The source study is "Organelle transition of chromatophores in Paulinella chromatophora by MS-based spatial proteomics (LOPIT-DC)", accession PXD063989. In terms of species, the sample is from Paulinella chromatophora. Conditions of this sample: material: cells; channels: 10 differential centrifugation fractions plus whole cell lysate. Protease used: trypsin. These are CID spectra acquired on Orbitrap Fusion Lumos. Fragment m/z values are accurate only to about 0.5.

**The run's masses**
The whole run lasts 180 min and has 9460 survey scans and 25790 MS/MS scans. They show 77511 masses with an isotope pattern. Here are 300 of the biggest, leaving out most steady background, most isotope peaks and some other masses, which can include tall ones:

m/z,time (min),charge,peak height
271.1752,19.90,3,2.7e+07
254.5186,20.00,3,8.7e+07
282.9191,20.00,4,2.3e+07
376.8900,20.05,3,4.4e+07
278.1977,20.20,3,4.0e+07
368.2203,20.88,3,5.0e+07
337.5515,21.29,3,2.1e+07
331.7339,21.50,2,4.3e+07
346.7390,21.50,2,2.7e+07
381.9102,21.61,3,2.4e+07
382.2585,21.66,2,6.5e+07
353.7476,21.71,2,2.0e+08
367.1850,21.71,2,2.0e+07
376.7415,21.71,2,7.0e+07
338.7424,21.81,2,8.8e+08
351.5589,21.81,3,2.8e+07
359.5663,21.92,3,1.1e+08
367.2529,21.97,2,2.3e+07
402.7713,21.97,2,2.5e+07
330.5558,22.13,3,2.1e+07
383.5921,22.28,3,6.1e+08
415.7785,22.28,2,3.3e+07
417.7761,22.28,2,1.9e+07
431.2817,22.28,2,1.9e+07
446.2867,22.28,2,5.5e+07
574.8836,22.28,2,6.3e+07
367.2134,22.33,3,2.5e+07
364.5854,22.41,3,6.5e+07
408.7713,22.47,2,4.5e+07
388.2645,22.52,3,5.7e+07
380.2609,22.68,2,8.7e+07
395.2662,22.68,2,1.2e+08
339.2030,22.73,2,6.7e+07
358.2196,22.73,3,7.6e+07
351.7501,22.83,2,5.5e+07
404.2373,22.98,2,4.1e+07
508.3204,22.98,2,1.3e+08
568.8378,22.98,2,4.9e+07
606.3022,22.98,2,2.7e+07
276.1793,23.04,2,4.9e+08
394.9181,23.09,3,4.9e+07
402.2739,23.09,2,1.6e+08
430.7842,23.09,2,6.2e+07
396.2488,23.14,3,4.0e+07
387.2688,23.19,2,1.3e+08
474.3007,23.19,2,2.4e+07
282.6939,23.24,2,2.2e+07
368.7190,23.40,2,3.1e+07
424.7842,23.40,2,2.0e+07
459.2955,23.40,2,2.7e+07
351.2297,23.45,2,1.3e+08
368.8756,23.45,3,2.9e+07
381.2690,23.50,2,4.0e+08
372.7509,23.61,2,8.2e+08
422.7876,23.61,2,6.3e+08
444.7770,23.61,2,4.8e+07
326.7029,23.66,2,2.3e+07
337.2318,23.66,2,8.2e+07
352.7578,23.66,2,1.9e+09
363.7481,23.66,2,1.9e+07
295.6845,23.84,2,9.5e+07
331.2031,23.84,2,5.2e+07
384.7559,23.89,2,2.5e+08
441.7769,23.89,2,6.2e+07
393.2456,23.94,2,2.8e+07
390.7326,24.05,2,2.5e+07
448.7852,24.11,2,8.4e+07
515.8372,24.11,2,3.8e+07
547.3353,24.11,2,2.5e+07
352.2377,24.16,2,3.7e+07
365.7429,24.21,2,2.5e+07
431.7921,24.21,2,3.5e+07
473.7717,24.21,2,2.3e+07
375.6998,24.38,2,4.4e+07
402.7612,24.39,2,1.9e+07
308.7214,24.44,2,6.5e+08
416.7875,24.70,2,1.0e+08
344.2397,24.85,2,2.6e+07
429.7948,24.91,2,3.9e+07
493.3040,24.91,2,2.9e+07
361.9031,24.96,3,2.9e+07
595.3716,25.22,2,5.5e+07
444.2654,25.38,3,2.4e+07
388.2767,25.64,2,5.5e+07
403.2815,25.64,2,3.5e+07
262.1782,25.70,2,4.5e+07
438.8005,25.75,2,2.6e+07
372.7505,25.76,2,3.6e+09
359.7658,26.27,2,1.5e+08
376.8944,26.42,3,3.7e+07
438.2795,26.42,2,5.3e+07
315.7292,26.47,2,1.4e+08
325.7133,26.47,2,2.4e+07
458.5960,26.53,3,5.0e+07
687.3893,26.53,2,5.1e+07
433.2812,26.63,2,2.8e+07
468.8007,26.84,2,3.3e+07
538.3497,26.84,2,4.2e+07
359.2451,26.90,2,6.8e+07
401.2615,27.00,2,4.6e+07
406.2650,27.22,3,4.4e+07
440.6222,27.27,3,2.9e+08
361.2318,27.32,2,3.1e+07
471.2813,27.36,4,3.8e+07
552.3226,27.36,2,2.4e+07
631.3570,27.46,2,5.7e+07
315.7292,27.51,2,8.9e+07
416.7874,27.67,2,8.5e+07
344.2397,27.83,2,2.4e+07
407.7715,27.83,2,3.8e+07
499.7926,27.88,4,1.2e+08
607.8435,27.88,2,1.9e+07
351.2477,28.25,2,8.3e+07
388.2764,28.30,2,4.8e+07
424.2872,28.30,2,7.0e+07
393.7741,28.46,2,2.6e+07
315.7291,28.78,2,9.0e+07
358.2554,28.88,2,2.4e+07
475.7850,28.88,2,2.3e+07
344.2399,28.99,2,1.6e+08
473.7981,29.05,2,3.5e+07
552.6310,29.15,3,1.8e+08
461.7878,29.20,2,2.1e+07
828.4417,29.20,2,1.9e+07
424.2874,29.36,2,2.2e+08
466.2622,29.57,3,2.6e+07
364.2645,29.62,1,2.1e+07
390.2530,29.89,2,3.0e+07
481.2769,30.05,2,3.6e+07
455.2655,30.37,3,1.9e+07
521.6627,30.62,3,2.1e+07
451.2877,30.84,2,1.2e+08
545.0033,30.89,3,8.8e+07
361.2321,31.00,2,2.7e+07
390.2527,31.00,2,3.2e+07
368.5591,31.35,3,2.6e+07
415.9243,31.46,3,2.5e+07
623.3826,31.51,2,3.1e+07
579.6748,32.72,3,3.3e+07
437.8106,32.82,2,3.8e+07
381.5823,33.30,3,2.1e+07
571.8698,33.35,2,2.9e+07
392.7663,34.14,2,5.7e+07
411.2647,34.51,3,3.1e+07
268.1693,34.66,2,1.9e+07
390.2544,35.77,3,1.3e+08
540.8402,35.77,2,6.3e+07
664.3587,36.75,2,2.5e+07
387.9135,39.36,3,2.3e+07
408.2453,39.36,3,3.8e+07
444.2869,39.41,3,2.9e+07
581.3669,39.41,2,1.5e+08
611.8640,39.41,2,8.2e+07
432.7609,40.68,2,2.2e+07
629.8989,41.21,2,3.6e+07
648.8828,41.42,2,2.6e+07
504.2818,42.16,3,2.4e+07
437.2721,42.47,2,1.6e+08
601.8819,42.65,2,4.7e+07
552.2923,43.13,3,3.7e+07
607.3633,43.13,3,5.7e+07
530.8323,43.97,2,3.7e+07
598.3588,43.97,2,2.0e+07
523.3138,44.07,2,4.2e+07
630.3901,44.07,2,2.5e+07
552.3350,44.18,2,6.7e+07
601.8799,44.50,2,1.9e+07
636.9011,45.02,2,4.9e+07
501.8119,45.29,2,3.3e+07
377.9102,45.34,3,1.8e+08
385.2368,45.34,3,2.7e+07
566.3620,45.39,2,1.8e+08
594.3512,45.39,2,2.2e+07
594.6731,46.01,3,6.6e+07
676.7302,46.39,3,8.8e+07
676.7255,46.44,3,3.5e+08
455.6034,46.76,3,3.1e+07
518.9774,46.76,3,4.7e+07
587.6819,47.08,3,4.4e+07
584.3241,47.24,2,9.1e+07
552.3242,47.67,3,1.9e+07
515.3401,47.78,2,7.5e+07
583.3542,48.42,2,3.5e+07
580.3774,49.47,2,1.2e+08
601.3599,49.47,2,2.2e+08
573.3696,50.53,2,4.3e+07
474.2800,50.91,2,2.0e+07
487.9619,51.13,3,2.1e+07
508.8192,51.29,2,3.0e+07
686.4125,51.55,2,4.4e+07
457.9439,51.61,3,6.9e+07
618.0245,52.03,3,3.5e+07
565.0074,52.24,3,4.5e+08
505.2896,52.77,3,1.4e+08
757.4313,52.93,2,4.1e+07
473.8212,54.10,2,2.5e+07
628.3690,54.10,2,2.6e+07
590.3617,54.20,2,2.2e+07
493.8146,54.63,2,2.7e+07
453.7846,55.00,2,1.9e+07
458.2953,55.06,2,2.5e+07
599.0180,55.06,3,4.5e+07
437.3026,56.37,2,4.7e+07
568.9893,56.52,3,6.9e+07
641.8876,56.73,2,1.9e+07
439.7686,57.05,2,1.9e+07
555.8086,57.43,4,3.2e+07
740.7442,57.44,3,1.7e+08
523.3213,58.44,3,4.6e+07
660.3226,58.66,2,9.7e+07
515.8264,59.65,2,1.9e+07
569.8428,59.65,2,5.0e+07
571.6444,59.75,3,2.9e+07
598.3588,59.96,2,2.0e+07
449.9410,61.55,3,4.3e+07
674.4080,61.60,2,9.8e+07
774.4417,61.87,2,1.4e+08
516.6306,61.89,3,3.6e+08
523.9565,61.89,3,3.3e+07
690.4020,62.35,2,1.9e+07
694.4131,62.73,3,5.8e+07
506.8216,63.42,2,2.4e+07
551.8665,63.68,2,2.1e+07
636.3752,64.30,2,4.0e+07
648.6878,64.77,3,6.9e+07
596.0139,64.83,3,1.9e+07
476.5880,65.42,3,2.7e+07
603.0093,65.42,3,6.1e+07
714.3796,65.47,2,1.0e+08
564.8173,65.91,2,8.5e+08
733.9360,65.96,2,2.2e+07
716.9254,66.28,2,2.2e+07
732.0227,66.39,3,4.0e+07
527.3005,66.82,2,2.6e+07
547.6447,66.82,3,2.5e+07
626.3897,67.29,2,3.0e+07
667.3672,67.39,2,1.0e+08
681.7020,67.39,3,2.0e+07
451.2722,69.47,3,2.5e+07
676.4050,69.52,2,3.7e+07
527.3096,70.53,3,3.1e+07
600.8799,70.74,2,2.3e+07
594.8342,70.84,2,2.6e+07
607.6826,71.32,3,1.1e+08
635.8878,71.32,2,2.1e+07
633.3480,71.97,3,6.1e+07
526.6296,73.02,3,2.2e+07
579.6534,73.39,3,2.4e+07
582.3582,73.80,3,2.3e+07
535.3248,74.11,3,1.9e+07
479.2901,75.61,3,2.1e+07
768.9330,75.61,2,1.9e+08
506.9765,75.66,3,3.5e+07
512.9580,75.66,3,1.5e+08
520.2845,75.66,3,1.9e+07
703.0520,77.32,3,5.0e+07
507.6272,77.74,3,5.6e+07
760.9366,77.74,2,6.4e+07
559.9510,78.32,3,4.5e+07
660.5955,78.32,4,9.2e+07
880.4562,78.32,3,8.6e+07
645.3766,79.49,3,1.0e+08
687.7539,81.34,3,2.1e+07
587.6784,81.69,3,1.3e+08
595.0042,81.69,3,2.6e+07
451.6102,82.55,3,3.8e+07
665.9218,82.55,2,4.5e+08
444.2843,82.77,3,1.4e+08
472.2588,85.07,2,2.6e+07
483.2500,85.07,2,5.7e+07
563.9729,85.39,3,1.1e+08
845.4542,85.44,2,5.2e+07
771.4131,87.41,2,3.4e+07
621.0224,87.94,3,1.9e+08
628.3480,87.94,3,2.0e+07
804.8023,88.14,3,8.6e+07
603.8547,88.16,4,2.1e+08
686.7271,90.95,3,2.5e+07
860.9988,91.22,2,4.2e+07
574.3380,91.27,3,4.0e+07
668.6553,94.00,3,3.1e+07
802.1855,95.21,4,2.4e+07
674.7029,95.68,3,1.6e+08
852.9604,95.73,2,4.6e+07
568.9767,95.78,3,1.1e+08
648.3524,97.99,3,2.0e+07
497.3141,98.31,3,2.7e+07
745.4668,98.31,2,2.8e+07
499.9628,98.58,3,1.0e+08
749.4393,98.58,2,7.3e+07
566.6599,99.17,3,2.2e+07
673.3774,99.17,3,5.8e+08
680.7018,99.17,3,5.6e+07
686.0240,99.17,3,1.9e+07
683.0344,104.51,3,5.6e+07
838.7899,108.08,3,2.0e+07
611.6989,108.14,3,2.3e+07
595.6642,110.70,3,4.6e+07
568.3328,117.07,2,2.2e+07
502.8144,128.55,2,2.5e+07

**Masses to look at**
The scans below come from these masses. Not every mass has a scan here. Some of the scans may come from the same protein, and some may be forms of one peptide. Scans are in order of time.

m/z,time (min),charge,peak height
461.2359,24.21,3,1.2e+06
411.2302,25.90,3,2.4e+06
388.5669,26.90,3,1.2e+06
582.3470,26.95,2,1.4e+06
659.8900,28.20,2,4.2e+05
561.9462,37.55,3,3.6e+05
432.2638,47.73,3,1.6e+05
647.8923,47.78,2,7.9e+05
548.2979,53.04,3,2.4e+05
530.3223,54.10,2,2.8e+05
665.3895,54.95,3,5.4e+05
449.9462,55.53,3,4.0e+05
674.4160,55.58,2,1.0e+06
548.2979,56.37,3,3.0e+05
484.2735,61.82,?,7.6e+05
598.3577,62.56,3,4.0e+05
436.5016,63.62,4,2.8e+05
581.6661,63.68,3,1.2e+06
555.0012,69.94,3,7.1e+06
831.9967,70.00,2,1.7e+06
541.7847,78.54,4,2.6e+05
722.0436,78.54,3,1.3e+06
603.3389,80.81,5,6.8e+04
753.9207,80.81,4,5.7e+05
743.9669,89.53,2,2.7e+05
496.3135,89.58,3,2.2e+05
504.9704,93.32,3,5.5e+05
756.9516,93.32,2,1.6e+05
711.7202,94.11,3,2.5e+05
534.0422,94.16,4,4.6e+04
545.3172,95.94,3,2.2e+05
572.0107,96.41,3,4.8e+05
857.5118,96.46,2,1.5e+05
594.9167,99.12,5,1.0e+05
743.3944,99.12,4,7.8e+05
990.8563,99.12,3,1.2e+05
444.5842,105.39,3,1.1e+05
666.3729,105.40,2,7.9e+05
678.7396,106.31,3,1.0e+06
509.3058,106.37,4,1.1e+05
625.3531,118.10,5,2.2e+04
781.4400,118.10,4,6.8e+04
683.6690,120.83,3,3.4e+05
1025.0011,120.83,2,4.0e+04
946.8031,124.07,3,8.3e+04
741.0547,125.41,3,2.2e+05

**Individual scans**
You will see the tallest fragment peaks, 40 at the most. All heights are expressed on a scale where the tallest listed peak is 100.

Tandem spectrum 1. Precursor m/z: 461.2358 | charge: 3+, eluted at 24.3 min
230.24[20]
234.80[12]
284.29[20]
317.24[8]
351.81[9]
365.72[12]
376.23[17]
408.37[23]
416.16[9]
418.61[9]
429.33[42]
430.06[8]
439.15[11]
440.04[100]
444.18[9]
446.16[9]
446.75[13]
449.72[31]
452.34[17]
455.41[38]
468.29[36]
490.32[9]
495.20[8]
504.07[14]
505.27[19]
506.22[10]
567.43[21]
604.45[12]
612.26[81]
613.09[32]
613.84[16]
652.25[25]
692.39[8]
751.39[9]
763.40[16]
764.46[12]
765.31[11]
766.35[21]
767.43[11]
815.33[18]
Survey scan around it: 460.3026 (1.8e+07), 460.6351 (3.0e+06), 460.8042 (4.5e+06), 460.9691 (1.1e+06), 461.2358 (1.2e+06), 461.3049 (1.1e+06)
Rank 1: [+229.1629]-THVYM[+15.9949]C[+57.0215]GLR 95%
Source protein: ferredoxin--NADP(+) reductase (petH, B1X5H6, Paulinella chromatophora)
Labelled peaks:
234.80,b2++
284.29,b3++
365.72,b4++
408.37,y6++
439.15,b5++
455.41,parent-H2O+++
468.29,b2+
505.27,y4+
567.43,b3+
604.45,b8++
652.25,y5+
815.33,y6+

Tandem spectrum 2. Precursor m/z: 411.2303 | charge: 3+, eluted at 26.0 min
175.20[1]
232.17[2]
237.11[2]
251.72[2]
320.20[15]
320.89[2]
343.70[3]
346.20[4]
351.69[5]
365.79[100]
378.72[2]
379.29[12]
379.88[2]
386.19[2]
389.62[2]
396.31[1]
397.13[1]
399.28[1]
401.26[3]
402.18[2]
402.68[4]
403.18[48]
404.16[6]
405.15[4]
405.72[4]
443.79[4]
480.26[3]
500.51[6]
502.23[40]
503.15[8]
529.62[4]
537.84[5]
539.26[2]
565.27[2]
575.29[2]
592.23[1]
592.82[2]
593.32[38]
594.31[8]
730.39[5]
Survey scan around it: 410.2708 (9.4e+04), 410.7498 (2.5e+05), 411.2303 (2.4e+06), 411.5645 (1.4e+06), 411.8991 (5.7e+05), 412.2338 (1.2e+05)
Rank 1: [+229.1629]-YSIHVGGNR 99%
Source protein: Cytochrome f (petA, B1X5F1, Paulinella chromatophora)
Labelled peaks:
320.20,y6++
346.20,y3+
365.79,b4++
403.18,y4+
404.16,y4+ iso1
443.79,b6++
480.26,b2+
502.23,y5+
503.15,y5+ iso1
575.29,b3-H2O+
593.32,b3+
594.31,b3+ iso1
730.39,b4+

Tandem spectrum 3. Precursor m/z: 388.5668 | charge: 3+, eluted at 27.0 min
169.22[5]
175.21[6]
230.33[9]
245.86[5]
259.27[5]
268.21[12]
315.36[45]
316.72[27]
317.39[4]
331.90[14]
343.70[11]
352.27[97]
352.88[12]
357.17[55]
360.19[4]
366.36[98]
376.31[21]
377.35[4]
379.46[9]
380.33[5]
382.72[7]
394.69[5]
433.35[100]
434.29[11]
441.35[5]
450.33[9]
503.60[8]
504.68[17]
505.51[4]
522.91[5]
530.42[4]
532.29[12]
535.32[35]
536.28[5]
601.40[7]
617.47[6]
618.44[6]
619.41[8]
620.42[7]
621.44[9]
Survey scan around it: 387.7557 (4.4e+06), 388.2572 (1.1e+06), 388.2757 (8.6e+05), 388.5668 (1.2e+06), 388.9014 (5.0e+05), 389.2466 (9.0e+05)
Rank 1: [+229.1629]-M[+15.9949]TGPVGK[+229.1629] 98%
Source protein: ferredoxin--NADP(+) reductase (petH, B1X5H6, Paulinella chromatophora)
Labelled peaks:
268.21,b3++
315.36,y4++
316.72,b4++
343.70,y5++
357.17,b5-H2O++
366.36,b5++
376.31,y1+
433.35,y2+
434.29,y2+ iso1
450.33,a2+
532.29,y3+
535.32,b3+
536.28,b3+ iso1

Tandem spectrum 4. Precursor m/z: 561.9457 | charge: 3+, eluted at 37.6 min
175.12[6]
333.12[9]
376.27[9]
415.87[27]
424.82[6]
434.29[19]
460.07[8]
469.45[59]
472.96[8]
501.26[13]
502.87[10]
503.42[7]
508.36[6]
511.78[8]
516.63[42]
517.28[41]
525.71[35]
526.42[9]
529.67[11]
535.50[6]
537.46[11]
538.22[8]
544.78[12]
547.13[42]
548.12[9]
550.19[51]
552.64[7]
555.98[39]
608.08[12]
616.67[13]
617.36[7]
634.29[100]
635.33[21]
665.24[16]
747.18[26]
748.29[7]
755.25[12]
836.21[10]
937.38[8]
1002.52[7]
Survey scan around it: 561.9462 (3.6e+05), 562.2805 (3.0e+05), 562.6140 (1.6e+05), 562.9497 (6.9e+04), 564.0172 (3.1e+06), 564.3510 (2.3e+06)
Rank 1: HGDNLQGNTISLC[+57.0215]VR 99%
Source protein: ferredoxin--NADP(+) reductase (petH, B1X5H6, Paulinella chromatophora)
Labelled peaks:
175.12,y1+
333.12,b6++
415.87,y7-H2O++
424.82,y7++
434.29,y3+
460.07,b9-H2O++
469.45,b9++
501.26,y9-H2O++
516.63,b10-H2O++
525.71,b10++
547.13,y4+
548.12,y4+ iso1
555.98,parent-H2O+++
616.67,b12-H2O++
634.29,y5+
635.33,y5+ iso1
665.24,b6+
747.18,y6+
748.29,y6+ iso1
755.25,b14++
836.21,b8+
937.38,b9+
1002.52,y9-NH3+

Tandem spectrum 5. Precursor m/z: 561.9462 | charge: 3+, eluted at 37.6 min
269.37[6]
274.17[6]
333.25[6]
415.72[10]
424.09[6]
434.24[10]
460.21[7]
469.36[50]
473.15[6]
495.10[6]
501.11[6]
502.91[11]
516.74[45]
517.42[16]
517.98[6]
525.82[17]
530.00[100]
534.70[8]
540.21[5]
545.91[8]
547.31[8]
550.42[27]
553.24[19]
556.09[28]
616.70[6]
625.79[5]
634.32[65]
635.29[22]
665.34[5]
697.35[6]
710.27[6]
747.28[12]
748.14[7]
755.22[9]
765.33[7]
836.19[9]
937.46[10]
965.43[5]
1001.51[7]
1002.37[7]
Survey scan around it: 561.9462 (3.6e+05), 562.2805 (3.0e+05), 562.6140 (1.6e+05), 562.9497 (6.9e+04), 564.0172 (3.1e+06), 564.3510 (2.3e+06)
The same precursor as scan 4 and at about the same time. The peaks in common include that scan's b9+, b9++, b10++, b14++, y3+, y4+, y5+ and y6+.
Rank 1: HGDNLQGNTISLC[+57.0215]VR 99%
Source protein: ferredoxin--NADP(+) reductase (petH, B1X5H6, Paulinella chromatophora)
Labelled peaks:
269.37,b5++
274.17,y2+
333.25,b6++
415.72,y7-H2O++
424.09,b4+
434.24,y3+
460.21,b9-H2O++
469.36,b9++
516.74,b10-H2O++
525.82,b10++
547.31,y4+
556.09,parent-H2O+++
625.79,b12++
634.32,y5+
635.29,y5+ iso1
665.34,b6+
747.28,y6+
748.14,y6+ iso1
755.22,b14++
937.46,b9+
1001.51,y9-H2O+

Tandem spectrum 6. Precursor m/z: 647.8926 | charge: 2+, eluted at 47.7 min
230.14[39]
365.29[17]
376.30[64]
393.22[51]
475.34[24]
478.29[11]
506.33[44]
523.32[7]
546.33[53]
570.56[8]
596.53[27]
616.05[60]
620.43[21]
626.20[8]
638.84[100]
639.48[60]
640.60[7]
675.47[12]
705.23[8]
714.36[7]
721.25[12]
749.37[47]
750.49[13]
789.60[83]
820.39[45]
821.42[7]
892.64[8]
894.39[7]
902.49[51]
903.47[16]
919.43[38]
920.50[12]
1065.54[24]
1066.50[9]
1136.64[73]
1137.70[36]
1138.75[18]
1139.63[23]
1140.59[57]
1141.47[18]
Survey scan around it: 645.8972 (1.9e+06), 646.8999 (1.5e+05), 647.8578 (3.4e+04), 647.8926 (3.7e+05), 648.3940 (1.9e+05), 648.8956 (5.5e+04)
Rank 1: [+229.1629]-YINEAVK[+229.1629] 99%
Source protein: Carbamoyl phosphate synthase arginine-specific large chain, chloroplastic (carB, B1X5K6, Paulinella chromatophora)
Labelled peaks:
365.29,a1+
376.30,y1+
393.22,b1+
475.34,y2+
478.29,a2+
506.33,b2+
546.33,y3+
620.43,b3+
638.84,parent-H2O++
675.47,y4+
749.37,b4+
750.49,b4+ iso1
789.60,y5+
820.39,b5+
821.42,b5+ iso1
902.49,y6+
903.47,y6+ iso1
919.43,b6+
920.50,b6+ iso1

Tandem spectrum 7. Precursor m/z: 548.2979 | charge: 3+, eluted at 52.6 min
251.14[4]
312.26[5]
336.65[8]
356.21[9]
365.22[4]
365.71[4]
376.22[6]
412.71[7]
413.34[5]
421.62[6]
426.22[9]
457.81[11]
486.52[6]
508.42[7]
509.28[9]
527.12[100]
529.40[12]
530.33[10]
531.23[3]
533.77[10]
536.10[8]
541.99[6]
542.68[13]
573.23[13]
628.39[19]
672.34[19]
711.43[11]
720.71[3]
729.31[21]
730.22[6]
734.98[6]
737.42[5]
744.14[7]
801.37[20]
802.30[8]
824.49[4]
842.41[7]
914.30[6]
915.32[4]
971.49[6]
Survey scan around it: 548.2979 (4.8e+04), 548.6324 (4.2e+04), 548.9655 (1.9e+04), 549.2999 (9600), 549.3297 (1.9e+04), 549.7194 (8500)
Rank 1: [+229.1629]-DAIVTLEVM[+15.9949]NHR 99%
Source protein: Large ribosomal subunit protein bL21m (rpl21, B1X5A5, Paulinella chromatophora)
Labelled peaks:
312.26,y2+
336.65,y5++
426.22,y3+
457.81,y7++
486.52,b7++
508.42,y8++
527.12,b8-H2O++
529.40,b3+
542.68,parent-H2O+++
573.23,y4+
628.39,b4+
672.34,y5+
711.43,b5-H2O+
729.31,b5+
730.22,b5+ iso1
734.98,b11++
801.37,y6+
802.30,y6+ iso1
824.49,b6-H2O+
842.41,b6+
971.49,b7+

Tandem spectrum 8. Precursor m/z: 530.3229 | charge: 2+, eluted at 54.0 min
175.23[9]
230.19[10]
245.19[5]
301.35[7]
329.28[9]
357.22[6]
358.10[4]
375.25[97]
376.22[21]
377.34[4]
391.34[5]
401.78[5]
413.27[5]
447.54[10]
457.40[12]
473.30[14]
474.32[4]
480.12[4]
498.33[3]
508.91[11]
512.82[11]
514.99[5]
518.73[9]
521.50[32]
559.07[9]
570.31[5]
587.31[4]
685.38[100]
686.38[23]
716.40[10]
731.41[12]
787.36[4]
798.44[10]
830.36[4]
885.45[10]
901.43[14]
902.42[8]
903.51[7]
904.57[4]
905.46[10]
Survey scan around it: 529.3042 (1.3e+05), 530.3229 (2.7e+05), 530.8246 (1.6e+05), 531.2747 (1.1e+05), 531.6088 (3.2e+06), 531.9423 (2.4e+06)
Rank 1: [+229.1629]-VQIDLSR 90%
Source protein: Pyruvate kinase (pykF, B1X3V7, Paulinella chromatophora)
Labelled peaks:
175.23,y1+
245.19,y2-NH3+
301.35,a1+
329.28,b1+
375.25,y3+
376.22,y3+ iso1
457.40,b2+
473.30,y4-NH3+
474.32,y4-NH3+ iso1
521.50,parent-H2O++
570.31,b3+
685.38,b4+
686.38,b4+ iso1
731.41,y6+
798.44,b5+
885.45,b6+

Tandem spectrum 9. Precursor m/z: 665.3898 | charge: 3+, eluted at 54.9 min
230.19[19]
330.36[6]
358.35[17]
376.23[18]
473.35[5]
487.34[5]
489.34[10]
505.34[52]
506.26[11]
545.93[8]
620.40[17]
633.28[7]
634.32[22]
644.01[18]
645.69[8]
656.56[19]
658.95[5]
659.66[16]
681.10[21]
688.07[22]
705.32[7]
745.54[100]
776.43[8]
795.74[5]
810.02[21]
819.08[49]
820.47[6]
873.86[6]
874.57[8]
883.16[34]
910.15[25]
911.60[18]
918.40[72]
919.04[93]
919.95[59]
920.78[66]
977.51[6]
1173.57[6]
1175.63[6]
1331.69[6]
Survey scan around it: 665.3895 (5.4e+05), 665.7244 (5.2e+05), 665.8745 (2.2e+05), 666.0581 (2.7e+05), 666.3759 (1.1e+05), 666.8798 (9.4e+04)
Rank 1: [+229.1629]-QFEAAQLK[+229.1629]DEK[+229.1629] 99%
Source protein: 50S ribosomal protein L19, chloroplastic (rpl19, B1X3G3, Paulinella chromatophora)
Labelled peaks:
330.36,a1+
358.35,b1+ or y1-H2O+
376.23,y1+
489.34,y4++
505.34,y2+ or b2+
545.93,y5++
620.40,y3+
634.32,b3+
645.69,y7++
659.66,parent-H2O+++
681.10,y8++
688.07,b8++
705.32,b4+
745.54,y9++ or b9++
776.43,b5+
810.02,b10++ or y10-H2O++
819.08,y10++
977.51,y4+

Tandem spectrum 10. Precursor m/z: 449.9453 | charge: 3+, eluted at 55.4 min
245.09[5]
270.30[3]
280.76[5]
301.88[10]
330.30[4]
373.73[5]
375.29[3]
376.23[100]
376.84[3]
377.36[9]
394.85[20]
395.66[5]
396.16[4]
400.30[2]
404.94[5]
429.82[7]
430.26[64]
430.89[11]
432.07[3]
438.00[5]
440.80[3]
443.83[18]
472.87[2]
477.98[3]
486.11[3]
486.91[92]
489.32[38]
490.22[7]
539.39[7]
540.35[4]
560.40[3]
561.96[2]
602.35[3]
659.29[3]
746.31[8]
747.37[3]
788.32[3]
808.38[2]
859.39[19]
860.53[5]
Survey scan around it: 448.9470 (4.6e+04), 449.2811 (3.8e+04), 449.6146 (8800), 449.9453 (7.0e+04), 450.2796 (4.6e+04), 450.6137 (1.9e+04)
Rank 1: RLSPYELIK[+229.1629] 95%
Source protein: 50S ribosomal protein L19, chloroplastic (rpl19, B1X3G3, Paulinella chromatophora)
Labelled peaks:
270.30,b2+
301.88,y3++
373.73,b6++
376.23,y1+
430.26,b7++
443.83,parent-H2O+++
486.91,b8++
489.32,y2+
490.22,y2+ iso1
602.35,y3+
746.31,b6+
747.37,b6+ iso1
859.39,b7+
860.53,b7+ iso1

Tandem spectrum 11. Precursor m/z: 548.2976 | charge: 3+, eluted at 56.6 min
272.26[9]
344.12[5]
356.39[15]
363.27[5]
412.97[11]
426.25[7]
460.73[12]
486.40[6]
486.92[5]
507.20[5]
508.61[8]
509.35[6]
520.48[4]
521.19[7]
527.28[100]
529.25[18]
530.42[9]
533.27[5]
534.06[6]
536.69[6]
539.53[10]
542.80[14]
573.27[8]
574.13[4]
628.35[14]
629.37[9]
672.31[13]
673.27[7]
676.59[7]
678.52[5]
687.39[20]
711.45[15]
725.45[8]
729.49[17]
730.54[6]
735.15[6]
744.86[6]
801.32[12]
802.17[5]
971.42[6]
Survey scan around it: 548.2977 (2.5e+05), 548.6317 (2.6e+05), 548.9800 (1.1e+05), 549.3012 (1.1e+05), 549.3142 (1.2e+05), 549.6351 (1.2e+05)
The same precursor as scan 7, but 4 min later. The peaks in common include scan 7's b4+, b5+, b7+, b7++, y3+, y4+, y5+ and y6+.
Rank 1: [+229.1629]-DAIVTLEVM[+15.9949]NHR 99%
Source protein: Large ribosomal subunit protein bL21m (rpl21, B1X5A5, Paulinella chromatophora)
Labelled peaks:
412.97,b6-H2O++
426.25,y3+
486.40,b7++
527.28,b8-H2O++
529.25,b3+
573.27,y4+
628.35,b4+
672.31,y5+
673.27,y5+ iso1
711.45,b5-H2O+
729.49,b5+
730.54,b5+ iso1
801.32,y6+
802.17,y6+ iso1
971.42,b7+

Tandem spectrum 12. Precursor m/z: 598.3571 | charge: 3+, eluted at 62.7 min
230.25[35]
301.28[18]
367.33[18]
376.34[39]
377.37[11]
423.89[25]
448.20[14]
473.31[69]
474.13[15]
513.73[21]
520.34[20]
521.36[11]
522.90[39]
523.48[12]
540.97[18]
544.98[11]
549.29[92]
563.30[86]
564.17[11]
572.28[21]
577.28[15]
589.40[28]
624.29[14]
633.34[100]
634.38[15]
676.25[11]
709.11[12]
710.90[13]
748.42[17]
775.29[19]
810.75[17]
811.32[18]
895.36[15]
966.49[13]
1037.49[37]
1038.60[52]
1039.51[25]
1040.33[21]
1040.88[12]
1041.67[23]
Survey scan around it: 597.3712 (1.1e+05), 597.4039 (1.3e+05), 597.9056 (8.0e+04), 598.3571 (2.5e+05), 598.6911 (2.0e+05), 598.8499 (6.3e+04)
Rank 1: TAAENDFVVLK[+229.1629]K[+229.1629] 99%
Labelled peaks:
367.33,y2++
376.34,y1+
377.37,y1+ iso1
423.89,y3++
473.31,y4++
522.90,y5++
710.90,y8++
775.29,y9++
811.32,y10++

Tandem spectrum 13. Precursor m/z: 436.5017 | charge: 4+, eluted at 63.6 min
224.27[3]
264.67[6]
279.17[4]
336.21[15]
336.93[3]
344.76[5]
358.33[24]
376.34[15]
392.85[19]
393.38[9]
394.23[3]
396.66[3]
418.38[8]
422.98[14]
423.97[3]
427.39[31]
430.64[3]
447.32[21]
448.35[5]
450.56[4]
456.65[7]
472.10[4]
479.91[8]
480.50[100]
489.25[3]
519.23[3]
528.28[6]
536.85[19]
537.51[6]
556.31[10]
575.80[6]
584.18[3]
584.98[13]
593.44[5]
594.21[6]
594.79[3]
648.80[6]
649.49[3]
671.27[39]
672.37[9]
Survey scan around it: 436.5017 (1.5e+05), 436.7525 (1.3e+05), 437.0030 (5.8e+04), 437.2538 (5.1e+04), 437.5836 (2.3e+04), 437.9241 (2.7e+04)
Rank 1: [+229.1629]-YYDLDRLQAK[+229.1629] 99%
Source protein: Large ribosomal subunit protein bL21m (rpl21, B1X5A5, Paulinella chromatophora)
Labelled peaks:
358.33,y1-H2O+ or y7+++
376.34,y1+
393.38,b1+
394.23,b1+ iso1
422.98,y5++
447.32,y2+
448.35,y2+ iso1
480.50,y6++
536.85,y7++
556.31,b2+
584.98,b7++
671.27,b3+
672.37,b3+ iso1

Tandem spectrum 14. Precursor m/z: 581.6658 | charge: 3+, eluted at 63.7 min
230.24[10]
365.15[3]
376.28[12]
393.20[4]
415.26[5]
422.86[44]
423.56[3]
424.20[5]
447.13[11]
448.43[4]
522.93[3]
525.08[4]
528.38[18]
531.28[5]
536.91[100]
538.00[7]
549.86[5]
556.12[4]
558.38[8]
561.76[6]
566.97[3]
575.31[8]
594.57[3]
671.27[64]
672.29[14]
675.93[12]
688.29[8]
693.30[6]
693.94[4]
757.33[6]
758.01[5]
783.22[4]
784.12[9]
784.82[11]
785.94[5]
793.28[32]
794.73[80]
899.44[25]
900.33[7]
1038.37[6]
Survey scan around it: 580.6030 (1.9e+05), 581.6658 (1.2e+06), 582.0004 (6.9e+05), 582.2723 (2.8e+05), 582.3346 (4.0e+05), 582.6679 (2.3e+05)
The same neutral mass as scan 13, at another charge and at about the same time. Recurring here: that scan's b1+, b2+, b3+, y1+, y2+, y5++ and y7++.
Rank 1: [+229.1629]-YYDLDRLQAK[+229.1629] 99%
Source protein: Large ribosomal subunit protein bL21m (rpl21, B1X5A5, Paulinella chromatophora)
Labelled peaks:
365.15,a1+
376.28,y1+
393.20,b1+
422.86,y5++
447.13,y2+
528.38,b6++ or a2+
536.91,y7++
556.12,b2+
558.38,y3-NH3+
575.31,y3+
594.57,y8++
671.27,b3+
672.29,b3+ iso1
688.29,y4+
784.12,b4+
899.44,b5+
900.33,b5+ iso1

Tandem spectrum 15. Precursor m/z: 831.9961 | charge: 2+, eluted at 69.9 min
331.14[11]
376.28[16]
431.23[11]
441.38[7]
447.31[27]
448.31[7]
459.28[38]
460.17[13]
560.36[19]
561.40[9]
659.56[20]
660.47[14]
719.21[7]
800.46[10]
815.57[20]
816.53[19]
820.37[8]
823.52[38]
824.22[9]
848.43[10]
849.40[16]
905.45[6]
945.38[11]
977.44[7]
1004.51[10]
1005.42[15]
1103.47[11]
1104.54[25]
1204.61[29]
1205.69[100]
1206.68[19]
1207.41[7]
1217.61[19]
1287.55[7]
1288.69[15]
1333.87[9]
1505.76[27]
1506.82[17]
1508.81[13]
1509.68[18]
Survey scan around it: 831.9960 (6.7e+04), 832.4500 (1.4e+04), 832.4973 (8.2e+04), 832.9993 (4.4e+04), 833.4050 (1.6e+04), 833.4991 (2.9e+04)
Rank 1: [+229.1629]-TQPYEGVVIAK[+229.1629] 99%
Source protein: 50S ribosomal protein L19, chloroplastic (rpl19, B1X3G3, Paulinella chromatophora)
Labelled peaks:
331.14,b1+
376.28,y1+
431.23,a2+
441.38,b2-H2O+
447.31,y2+
448.31,y2+ iso1
459.28,b2+
460.17,b2+ iso1
560.36,y3+
561.40,y3+ iso1
659.56,y4+
719.21,b4+
815.57,y6+
848.43,b5+
905.45,b6+
1004.51,b7+
1103.47,b8+
1204.61,y9+
1287.55,b10+

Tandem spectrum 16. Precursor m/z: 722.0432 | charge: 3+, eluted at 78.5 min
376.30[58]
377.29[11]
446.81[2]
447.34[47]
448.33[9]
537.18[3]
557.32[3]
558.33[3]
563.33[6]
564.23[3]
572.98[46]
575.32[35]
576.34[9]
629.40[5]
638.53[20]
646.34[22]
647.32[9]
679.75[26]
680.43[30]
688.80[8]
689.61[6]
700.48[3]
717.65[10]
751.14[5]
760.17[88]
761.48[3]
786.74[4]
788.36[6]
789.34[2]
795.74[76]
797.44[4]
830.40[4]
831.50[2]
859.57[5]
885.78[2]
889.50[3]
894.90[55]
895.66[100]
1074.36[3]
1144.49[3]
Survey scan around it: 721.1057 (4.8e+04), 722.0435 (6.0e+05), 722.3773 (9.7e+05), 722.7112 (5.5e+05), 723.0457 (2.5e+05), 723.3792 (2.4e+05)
Rank 1: [+229.1629]-GM[+15.9949]EPGIDQAMTAAAQAK[+229.1629] 98%
Source protein: ferredoxin--NADP(+) reductase (petH, B1X5H6, Paulinella chromatophora)
Labelled peaks:
376.30,y1+
377.29,y1+ iso1
447.34,y2+
448.33,y2+ iso1
557.32,y3-H2O+
558.33,y3-NH3+
563.33,b3+
572.98,b9++
575.32,y3+
576.34,y3+ iso1
638.53,b10++
646.34,y4+
647.32,y4+ iso1
679.75,b11-H2O++
688.80,b11++
700.48,y5-NH3+
717.65,y5+
760.17,b13++
788.36,y6+
789.34,y6+ iso1
795.74,b14++
830.40,b6+
831.50,b6+ iso1
859.57,b15++
889.50,y7+
894.90,b16++
1144.49,b9+

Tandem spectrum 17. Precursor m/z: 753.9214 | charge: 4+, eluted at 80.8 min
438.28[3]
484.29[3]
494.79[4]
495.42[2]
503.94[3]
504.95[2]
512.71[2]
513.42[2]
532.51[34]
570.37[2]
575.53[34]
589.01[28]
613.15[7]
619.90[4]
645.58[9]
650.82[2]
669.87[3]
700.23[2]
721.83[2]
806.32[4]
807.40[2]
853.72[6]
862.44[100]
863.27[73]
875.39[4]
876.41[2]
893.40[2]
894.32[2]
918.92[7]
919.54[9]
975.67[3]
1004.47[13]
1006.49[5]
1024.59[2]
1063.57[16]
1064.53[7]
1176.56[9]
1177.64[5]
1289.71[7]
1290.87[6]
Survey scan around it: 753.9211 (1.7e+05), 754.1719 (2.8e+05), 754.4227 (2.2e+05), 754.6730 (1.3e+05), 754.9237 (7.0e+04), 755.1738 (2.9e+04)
Rank 1: [+229.1629]-YVEGQSIGIIPDGTDVN[+0.9840]GK[+229.1629]PHK[+229.1629] 98%
Source protein: ferredoxin--NADP(+) reductase (petH, B1X5H6, Paulinella chromatophora)
Labelled peaks:
484.29,y4++
512.71,y5++
532.51,b8++
570.37,y6++
575.53,y12+++
589.01,b9++
619.90,y7++
645.58,b10++
806.32,b5+
807.40,b5+ iso1
862.44,y12++
875.39,b6-H2O+
893.40,b6+
918.92,y13++
975.67,y14++
1004.47,y15++
1006.49,b7+
1024.59,y5+
1063.57,b8+
1064.53,b8+ iso1
1176.56,b9+
1177.64,b9+ iso1
1289.71,b10+
1290.87,b10+ iso1

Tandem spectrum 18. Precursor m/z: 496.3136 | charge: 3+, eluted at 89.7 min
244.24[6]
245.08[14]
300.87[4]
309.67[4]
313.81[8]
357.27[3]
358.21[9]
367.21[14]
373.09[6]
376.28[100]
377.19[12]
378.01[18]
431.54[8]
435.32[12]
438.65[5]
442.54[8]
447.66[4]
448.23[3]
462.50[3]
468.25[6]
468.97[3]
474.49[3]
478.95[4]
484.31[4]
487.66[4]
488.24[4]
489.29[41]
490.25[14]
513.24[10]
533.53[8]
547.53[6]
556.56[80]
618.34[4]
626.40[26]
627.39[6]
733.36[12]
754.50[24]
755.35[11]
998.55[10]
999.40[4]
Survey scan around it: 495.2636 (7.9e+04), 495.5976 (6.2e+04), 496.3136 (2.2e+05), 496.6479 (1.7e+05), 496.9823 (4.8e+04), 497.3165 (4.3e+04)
Rank 1: [+229.1629]-VIALQDELK[+229.1629] 99%
Source protein: Alanine--tRNA ligase, organellar chromatophore (alaS, B1X4D9, Paulinella chromatophora)
Labelled peaks:
245.08,y2++
309.67,y3++
313.81,b4++
358.21,y1-H2O+ or y4-H2O++
367.21,y4++
376.28,y1+
377.19,y1+ iso1
378.01,b5++
435.32,b6++
488.24,y6++
489.29,y2+
490.25,y2+ iso1
513.24,b3+
556.56,b8++
618.34,y3+
626.40,b4+
627.39,b4+ iso1
733.36,y4+
754.50,b5+
755.35,b5+ iso1
998.55,b7+
999.40,b7+ iso1

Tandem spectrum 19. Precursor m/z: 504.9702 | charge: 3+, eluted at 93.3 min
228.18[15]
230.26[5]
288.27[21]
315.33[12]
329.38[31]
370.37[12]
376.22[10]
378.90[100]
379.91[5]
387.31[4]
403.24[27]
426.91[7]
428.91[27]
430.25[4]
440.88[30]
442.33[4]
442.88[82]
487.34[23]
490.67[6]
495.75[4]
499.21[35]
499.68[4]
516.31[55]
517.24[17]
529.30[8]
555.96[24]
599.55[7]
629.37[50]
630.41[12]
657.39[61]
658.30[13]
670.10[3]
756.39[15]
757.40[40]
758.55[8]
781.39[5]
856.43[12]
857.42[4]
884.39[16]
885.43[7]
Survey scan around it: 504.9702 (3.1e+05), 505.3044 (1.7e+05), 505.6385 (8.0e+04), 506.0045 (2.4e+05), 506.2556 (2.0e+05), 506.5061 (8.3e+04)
Rank 1: [+229.1629]-AEVQVQLIDLR 99%
Source protein: Flavoprotein (PCC_0368, B1X4E0, Paulinella chromatophora)
Labelled peaks:
288.27,y2+
315.33,y5++
329.38,b4++
378.90,b5++
403.24,y3+
428.91,y7++
430.25,b2+
442.88,b6++
516.31,y4+
517.24,y4+ iso1
529.30,b3+
555.96,b8++
629.37,y5+
630.41,y5+ iso1
657.39,b4+
658.30,b4+ iso1
670.10,b10++
756.39,b5+
757.40,y6+
758.55,y6+ iso1
856.43,y7+
857.42,y7+ iso1
884.39,b6+
885.43,b6+ iso1

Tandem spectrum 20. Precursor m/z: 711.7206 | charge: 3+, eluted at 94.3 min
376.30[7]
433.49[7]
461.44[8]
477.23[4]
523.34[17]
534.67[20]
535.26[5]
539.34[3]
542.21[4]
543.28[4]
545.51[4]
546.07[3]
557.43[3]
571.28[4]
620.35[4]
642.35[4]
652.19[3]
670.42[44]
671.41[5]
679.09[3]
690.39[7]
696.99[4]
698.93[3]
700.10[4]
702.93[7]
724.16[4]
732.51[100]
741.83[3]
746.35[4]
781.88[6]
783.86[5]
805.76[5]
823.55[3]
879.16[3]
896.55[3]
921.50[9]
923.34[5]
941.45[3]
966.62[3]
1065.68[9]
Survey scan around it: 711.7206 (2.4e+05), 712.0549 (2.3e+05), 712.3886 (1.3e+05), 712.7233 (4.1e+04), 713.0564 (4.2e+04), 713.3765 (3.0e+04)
Rank 1: ITQVEVPQAVM[+15.9949]PDSVFK[+229.1629] 90%
Source protein: Cytochrome f (petA, B1X5F1, Paulinella chromatophora)
Labelled peaks:
376.30,y1+
523.34,y2+
534.67,y7++
571.28,b5+
642.35,a6+
670.42,b6+
671.41,b6+ iso1
732.51,y11++
781.88,y12++
921.50,y6+
966.62,b9+
1065.68,b10+

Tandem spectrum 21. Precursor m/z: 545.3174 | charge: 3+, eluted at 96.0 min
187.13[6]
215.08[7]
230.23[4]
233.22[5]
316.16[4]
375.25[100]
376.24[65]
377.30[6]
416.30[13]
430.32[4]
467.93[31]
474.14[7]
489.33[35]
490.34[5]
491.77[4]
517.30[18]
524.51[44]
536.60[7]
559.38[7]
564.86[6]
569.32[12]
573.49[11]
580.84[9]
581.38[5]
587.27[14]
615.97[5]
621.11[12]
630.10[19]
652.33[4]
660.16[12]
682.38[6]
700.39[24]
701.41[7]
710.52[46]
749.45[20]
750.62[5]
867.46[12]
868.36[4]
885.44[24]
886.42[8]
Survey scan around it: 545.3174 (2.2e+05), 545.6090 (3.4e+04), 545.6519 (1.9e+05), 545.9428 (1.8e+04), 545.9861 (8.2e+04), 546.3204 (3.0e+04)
Rank 1: DVTGTILGQPYIK[+229.1629] 99%
Source protein: Large ribosomal subunit protein bL21m (rpl21, B1X5A5, Paulinella chromatophora)
Labelled peaks:
215.08,b2+
316.16,b3+
375.25,y4++
376.24,y1+
377.30,y1+ iso1
467.93,y6++
474.14,b5+
489.33,y2+
490.34,y2+ iso1
491.77,b10++
524.51,y7++
569.32,b6-H2O+
573.49,b11++
580.84,y8++
587.27,b6+
630.10,b12++
652.33,y3+
660.16,y10++
682.38,b7-H2O+
700.39,b7+
710.52,y11++
749.45,y4+
750.62,y4+ iso1
867.46,b9-H2O+
868.36,b9-H2O+ iso1
885.44,b9+
886.42,b9+ iso1

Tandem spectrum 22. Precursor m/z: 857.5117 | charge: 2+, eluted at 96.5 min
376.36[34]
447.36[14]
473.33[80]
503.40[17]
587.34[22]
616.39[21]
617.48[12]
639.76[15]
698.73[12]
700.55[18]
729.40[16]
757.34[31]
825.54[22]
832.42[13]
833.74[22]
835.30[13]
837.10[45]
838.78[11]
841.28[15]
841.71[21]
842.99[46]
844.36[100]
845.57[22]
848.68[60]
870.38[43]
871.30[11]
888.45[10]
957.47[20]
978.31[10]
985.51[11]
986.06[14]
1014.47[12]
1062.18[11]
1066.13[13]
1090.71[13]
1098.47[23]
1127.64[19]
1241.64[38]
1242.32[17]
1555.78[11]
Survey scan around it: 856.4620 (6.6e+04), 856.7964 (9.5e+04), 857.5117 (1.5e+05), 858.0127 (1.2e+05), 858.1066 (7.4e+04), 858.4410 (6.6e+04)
Rank 1: [+229.1629]-SGEILDLGINPK[+229.1629] 99%
Source protein: Flavoprotein (PCC_0368, B1X4E0, Paulinella chromatophora)
Labelled peaks:
376.36,y1+
473.33,y2+
503.40,b3+
587.34,y3+
616.39,b4+
700.55,y4+
729.40,b5+
757.34,y5+
844.36,b6+
848.68,parent-H2O++
870.38,y6+
871.30,y6+ iso1
957.47,b7+
985.51,y7+
1014.47,b8+
1098.47,y8+
1127.64,b9+
1241.64,b10+

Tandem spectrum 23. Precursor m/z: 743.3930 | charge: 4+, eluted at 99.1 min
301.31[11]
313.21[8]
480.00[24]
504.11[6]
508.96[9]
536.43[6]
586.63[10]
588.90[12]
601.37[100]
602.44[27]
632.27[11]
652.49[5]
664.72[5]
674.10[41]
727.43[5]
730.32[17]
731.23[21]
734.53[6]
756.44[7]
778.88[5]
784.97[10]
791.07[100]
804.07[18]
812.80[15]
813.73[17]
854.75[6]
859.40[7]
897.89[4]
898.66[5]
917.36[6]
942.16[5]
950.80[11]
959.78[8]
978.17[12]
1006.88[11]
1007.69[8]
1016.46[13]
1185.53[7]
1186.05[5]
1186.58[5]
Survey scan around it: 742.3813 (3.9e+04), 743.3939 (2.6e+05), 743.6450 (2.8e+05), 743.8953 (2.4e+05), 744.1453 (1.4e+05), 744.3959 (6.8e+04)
Rank 1: [+229.1629]-DGETIN[+0.9840]GVC[+57.0215]STFLC[+57.0215]DIK[+229.1629]PGAK[+229.1629] 85%
Source protein: ferredoxin--NADP(+) reductase (petH, B1X5H6, Paulinella chromatophora)
Labelled peaks:
301.31,y4++
480.00,y5++
504.11,y3+
508.96,b8++
588.90,b9++
601.37,y4+
602.44,y4+ iso1
632.27,b4+ or b10++
652.49,y13+++
674.10,y8++ or b11-H2O++
727.43,b5-H2O+
730.32,y9++
756.44,b12++
804.07,y10++ or b13-H2O++
812.80,b13++
854.75,y11++
897.89,y12++
917.36,b7+
950.80,b15++
978.17,y13++
1006.88,b16++
1016.46,b8+
1185.53,b17++

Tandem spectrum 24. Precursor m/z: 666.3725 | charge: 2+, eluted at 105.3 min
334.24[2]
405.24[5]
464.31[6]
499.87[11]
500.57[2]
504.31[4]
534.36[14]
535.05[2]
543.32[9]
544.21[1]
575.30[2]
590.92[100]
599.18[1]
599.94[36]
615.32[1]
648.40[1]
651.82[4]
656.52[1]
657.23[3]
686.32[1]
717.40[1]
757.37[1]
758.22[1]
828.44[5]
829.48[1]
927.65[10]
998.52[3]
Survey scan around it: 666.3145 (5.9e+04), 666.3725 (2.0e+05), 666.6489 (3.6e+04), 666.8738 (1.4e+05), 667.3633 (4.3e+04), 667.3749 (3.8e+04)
Rank 1: [+229.1629]-SNAIAAAVASLD 90%
Source protein: Low affinity sulfate transporter (PCC_0004, B1X3E8, Paulinella chromatophora)
Labelled peaks:
405.24,y4+
504.31,y5+
657.23,parent-H2O++
828.44,b7+
829.48,b7+ iso1
927.65,b8+

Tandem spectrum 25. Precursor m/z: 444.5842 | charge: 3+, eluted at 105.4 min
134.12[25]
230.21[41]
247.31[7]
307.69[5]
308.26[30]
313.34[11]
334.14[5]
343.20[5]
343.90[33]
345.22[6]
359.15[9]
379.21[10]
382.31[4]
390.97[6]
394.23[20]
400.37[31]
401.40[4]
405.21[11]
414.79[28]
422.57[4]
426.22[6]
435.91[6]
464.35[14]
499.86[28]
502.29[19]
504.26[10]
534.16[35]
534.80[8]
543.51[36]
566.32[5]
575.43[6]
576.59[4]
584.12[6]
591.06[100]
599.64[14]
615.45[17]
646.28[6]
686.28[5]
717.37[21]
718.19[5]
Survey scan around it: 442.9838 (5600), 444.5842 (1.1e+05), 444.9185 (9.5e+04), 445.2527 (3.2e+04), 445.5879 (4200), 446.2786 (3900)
Rank 1: [+229.1629]-SNAIAAAVASLD 99%
Source protein: Low affinity sulfate transporter (PCC_0004, B1X3E8, Paulinella chromatophora)
Labelled peaks:
134.12,y1+
308.26,b4++
334.14,y3+
343.90,b5++
379.21,b6++
405.21,y4+
414.79,b7++
464.35,b8++
499.86,b9++
502.29,b3+
504.26,y5+
534.80,b10-H2O++ or b10-NH3++
543.51,b10++
575.43,y6+
591.06,b11-H2O++
615.45,b4+
646.28,y7+
686.28,b5+
717.37,y8+
718.19,y8+ iso1

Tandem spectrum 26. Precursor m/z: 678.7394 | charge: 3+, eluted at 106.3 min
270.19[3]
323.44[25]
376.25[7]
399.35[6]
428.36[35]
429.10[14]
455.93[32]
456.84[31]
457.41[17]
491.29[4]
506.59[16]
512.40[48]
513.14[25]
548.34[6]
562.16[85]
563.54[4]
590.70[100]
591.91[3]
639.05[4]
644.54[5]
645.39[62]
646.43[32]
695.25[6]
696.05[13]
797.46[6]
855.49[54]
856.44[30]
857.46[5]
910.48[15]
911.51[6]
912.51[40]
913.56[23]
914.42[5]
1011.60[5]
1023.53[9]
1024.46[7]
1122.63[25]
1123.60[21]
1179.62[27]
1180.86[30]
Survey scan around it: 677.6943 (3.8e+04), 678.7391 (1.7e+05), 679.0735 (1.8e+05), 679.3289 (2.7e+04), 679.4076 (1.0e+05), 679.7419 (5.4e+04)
Rank 1: [+229.1629]-DQPNILLVGPLPGDK[+229.1629] 99%
Source protein: Cytochrome f (petA, B1X5F1, Paulinella chromatophora)
Labelled peaks:
323.44,y4++
376.25,y1+
399.35,b5++
428.36,y6++
455.93,b6++
491.29,y2+
506.59,y8++
512.40,b7++
548.34,y3+
562.16,b8++
590.70,b9++
639.05,b10++
645.39,y4+
646.43,y4+ iso1
695.25,b11++
797.46,b5+
855.49,y6+
856.44,y6+ iso1
910.48,b6+
911.51,b6+ iso1
912.51,y7+
913.56,y7+ iso1
1011.60,y8+
1023.53,b7+
1024.46,b7+ iso1
1122.63,b8+
1123.60,b8+ iso1
1179.62,b9+

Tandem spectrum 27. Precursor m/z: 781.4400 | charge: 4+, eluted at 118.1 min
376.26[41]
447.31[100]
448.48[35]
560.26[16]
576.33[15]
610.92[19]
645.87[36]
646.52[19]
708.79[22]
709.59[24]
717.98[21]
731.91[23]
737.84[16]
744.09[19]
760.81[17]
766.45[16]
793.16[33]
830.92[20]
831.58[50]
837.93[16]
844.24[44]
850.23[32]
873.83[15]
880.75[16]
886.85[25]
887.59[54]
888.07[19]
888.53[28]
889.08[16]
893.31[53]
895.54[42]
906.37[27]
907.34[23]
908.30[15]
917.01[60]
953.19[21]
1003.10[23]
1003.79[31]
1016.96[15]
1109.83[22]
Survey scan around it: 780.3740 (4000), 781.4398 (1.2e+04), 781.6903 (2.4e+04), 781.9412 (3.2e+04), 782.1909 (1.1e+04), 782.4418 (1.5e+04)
Rank 1: [+229.1629]-VLPIDQPVQASGIILETNVNDTEAK[+229.1629] 90%
Source protein: Pyruvate kinase (pykF, B1X3V7, Paulinella chromatophora)
Labelled peaks:
376.26,y1+
447.31,y2+
448.48,y2+ iso1
560.26,y8++
576.33,y3+
717.98,b12++
731.91,y11++
830.92,b14++
873.83,y14++
887.59,b15++
895.54,b6+
906.37,y6+
917.01,y15++
1016.96,y17++

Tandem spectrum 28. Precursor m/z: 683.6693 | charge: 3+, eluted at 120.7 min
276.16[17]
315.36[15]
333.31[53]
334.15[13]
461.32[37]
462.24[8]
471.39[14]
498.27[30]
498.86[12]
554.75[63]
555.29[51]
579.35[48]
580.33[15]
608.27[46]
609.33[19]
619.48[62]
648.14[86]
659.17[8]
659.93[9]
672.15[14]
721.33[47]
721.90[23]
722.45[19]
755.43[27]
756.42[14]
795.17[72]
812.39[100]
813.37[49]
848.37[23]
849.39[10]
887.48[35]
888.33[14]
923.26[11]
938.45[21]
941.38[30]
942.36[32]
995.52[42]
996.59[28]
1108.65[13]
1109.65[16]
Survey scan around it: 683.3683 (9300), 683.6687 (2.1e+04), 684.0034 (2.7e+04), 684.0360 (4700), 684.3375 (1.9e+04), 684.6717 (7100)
Rank 1: [+229.1629]-GEYPGDFLEGFFQGTR 99%
Source protein: Glucose-6-phosphate isomerase (pgi, B1X3T7, Paulinella chromatophora)
Labelled peaks:
276.16,y2+
333.31,y3+
461.32,y4+
471.39,y8++
498.27,b7++
554.75,b8++
579.35,b3+
580.33,b3+ iso1
608.27,y5+
609.33,y5+ iso1
619.48,b9++
648.14,b10++
659.17,y11++
721.33,b11++
755.43,y6+
756.42,y6+ iso1
795.17,b12++
812.39,y7+
813.37,y7+ iso1
848.37,b6+
849.39,b6+ iso1
887.48,b14++
941.38,y8+
995.52,b7+
996.59,b7+ iso1
1108.65,b8+

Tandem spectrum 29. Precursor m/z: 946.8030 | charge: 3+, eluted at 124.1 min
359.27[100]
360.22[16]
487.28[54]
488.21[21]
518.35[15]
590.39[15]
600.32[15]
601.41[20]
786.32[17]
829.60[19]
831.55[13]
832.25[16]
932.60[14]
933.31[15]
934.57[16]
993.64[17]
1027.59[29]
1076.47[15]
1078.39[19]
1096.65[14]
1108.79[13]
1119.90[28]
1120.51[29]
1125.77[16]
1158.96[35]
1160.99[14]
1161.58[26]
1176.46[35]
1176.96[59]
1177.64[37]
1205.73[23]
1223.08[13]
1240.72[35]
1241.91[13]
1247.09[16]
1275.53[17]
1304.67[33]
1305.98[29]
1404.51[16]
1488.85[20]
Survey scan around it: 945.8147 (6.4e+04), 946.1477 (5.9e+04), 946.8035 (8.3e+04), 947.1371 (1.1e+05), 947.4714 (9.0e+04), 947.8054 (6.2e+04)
Rank 1: STTIDPDVYAIVETSGQQFWLQPSR 90%
Source protein: Large ribosomal subunit protein bL21m (rpl21, B1X5A5, Paulinella chromatophora)
Labelled peaks:
359.27,y3+
360.22,y3+ iso1
487.28,y4+
488.21,y4+ iso1
518.35,b5+
600.32,y5+
786.32,y6+
829.60,b8+
832.25,y14++
933.31,y7+
1120.51,b20++
1160.99,y20++
1176.96,b21++
1240.72,b22++
1275.53,b12+
1404.51,b13+

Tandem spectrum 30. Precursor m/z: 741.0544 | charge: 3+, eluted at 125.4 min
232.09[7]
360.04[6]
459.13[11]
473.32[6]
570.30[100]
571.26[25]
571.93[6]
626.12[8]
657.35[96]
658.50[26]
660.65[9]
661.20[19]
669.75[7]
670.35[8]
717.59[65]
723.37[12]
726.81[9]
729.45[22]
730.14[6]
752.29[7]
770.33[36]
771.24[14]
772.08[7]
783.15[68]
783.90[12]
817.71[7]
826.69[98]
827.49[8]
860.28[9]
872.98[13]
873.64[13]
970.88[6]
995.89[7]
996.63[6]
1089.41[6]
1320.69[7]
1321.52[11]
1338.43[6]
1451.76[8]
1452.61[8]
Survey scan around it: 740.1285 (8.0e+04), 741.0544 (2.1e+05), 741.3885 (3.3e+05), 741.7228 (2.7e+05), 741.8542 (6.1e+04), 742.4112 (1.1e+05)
Rank 1: DPFVSTVIDNYSLLSPGAIGR 90%
Source protein: ferredoxin--NADP(+) reductase (petH, B1X5H6, Paulinella chromatophora)
Labelled peaks:
232.09,y2+
360.04,b3+
459.13,b4+
473.32,y5+
570.30,y6+
571.26,y6+ iso1
626.12,b11++
657.35,y7+
658.50,y7+ iso1
660.65,b12-H2O++
669.75,b12++
717.59,b13-H2O++
726.81,b13++
729.45,y14-H2O++
752.29,y8-H2O+
770.33,y8+
771.24,y8+ iso1
783.15,b14++
826.69,b15++
872.98,y17-H2O++
1320.69,b12-H2O+
1321.52,b12-NH3+
1338.43,b12+
1451.76,b13+
1452.61,b13+ iso1

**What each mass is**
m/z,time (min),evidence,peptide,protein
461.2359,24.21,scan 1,[+229.1629]-THVYM[+15.9949]C[+57.0215]GLR,petH
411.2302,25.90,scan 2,[+229.1629]-YSIHVGGNR,petA
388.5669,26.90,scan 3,[+229.1629]-M[+15.9949]TGPVGK[+229.1629],petH
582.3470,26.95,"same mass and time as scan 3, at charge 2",[+229.1629]-M[+15.9949]TGPVGK[+229.1629],petH
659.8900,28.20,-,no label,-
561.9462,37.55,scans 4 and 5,HGDNLQGNTISLC[+57.0215]VR,petH
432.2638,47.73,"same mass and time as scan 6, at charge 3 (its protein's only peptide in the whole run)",[+229.1629]-YINEAVK[+229.1629],carB (rests on one peptide)
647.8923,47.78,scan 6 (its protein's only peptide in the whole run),[+229.1629]-YINEAVK[+229.1629],carB (rests on one peptide)
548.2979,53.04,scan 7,[+229.1629]-DAIVTLEVM[+15.9949]NHR,rpl21
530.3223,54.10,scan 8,[+229.1629]-VQIDLSR,pykF
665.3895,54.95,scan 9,[+229.1629]-QFEAAQLK[+229.1629]DEK[+229.1629],rpl19
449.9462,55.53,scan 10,RLSPYELIK[+229.1629],rpl19
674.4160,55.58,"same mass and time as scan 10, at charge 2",RLSPYELIK[+229.1629],rpl19
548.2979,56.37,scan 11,[+229.1629]-DAIVTLEVM[+15.9949]NHR,rpl21
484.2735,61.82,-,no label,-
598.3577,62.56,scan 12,TAAENDFVVLK[+229.1629]K[+229.1629],-
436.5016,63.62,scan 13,[+229.1629]-YYDLDRLQAK[+229.1629],rpl21
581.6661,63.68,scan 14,[+229.1629]-YYDLDRLQAK[+229.1629],rpl21
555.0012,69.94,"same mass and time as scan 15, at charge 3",[+229.1629]-TQPYEGVVIAK[+229.1629],rpl19
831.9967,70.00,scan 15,[+229.1629]-TQPYEGVVIAK[+229.1629],rpl19
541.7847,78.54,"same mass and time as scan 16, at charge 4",[+229.1629]-GM[+15.9949]EPGIDQAMTAAAQAK[+229.1629],petH
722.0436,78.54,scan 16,[+229.1629]-GM[+15.9949]EPGIDQAMTAAAQAK[+229.1629],petH
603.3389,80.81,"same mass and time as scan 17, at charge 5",[+229.1629]-YVEGQSIGIIPDGTDVN[+0.9840]GK[+229.1629]PHK[+229.1629],petH
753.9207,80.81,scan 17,[+229.1629]-YVEGQSIGIIPDGTDVN[+0.9840]GK[+229.1629]PHK[+229.1629],petH
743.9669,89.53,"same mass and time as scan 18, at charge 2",[+229.1629]-VIALQDELK[+229.1629],alaS
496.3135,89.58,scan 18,[+229.1629]-VIALQDELK[+229.1629],alaS
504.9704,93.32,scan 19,[+229.1629]-AEVQVQLIDLR,Flavoprotein (B1X4E0)
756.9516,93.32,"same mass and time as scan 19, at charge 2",[+229.1629]-AEVQVQLIDLR,Flavoprotein (B1X4E0)
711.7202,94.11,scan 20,ITQVEVPQAVM[+15.9949]PDSVFK[+229.1629],petA
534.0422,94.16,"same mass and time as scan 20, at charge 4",ITQVEVPQAVM[+15.9949]PDSVFK[+229.1629],petA
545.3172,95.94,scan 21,DVTGTILGQPYIK[+229.1629],rpl21
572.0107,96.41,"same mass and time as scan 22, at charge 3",[+229.1629]-SGEILDLGINPK[+229.1629],Flavoprotein (B1X4E0)
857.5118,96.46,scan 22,[+229.1629]-SGEILDLGINPK[+229.1629],Flavoprotein (B1X4E0)
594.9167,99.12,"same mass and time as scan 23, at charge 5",[+229.1629]-DGETIN[+0.9840]GVC[+57.0215]STFLC[+57.0215]DIK[+229.1629]PGAK[+229.1629],petH
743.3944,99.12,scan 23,[+229.1629]-DGETIN[+0.9840]GVC[+57.0215]STFLC[+57.0215]DIK[+229.1629]PGAK[+229.1629],petH
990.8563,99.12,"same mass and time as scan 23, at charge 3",[+229.1629]-DGETIN[+0.9840]GVC[+57.0215]STFLC[+57.0215]DIK[+229.1629]PGAK[+229.1629],petH
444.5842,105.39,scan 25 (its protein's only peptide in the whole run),[+229.1629]-SNAIAAAVASLD,Low affinity sulfate transporter (B1X3E8) (rests on one peptide)
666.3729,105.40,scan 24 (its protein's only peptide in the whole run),[+229.1629]-SNAIAAAVASLD,Low affinity sulfate transporter (B1X3E8) (rests on one peptide)
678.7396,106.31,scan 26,[+229.1629]-DQPNILLVGPLPGDK[+229.1629],petA
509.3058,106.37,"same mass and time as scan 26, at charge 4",[+229.1629]-DQPNILLVGPLPGDK[+229.1629],petA
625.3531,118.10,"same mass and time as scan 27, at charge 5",[+229.1629]-VLPIDQPVQASGIILETNVNDTEAK[+229.1629],pykF
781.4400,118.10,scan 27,[+229.1629]-VLPIDQPVQASGIILETNVNDTEAK[+229.1629],pykF
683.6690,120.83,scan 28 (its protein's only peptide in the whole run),[+229.1629]-GEYPGDFLEGFFQGTR,pgi (rests on one peptide)
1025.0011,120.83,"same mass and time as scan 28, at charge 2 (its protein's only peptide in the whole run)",[+229.1629]-GEYPGDFLEGFFQGTR,pgi (rests on one peptide)
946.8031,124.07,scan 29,STTIDPDVYAIVETSGQQFWLQPSR,rpl21
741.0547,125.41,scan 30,DPFVSTVIDNYSLLSPGAIGR,petH

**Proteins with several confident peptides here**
- Scans 1, 3, 4, 5, 16, 17, 23 and 30: 7 peptides of ferredoxin--NADP(+) reductase (petH, B1X5H6, Paulinella chromatophora). These scans cover residues 99-119, 134-155, 166-180, 187-207, 210-216 and 334-359 of its 381 residues.
- Scans 2, 20 and 26: 3 peptides of Cytochrome f (petA, B1X5F1, Paulinella chromatophora). These scans cover residues 57-73, 135-149 and 173-181 of its 310 residues.
- Scans 7, 11, 13, 14, 21 and 29: 4 peptides of Large ribosomal subunit protein bL21m (rpl21, B1X5A5, Paulinella chromatophora). These scans cover residues 2-36 and 51-75 of its 117 residues.
- Scans 8 and 27: 2 peptides of Pyruvate kinase (pykF, B1X3V7, Paulinella chromatophora). These scans cover residues 2-8 and 518-542 of its 585 residues.
- Scans 9, 10 and 15: 3 peptides of 50S ribosomal protein L19, chloroplastic (rpl19, B1X3G3, Paulinella chromatophora). These scans cover residues 52-71 and 96-106 of its 172 residues.
- Scans 19 and 22: 2 peptides of Flavoprotein (PCC_0368, B1X4E0, Paulinella chromatophora). These scans cover residues 137-148 and 295-305 of its 579 residues.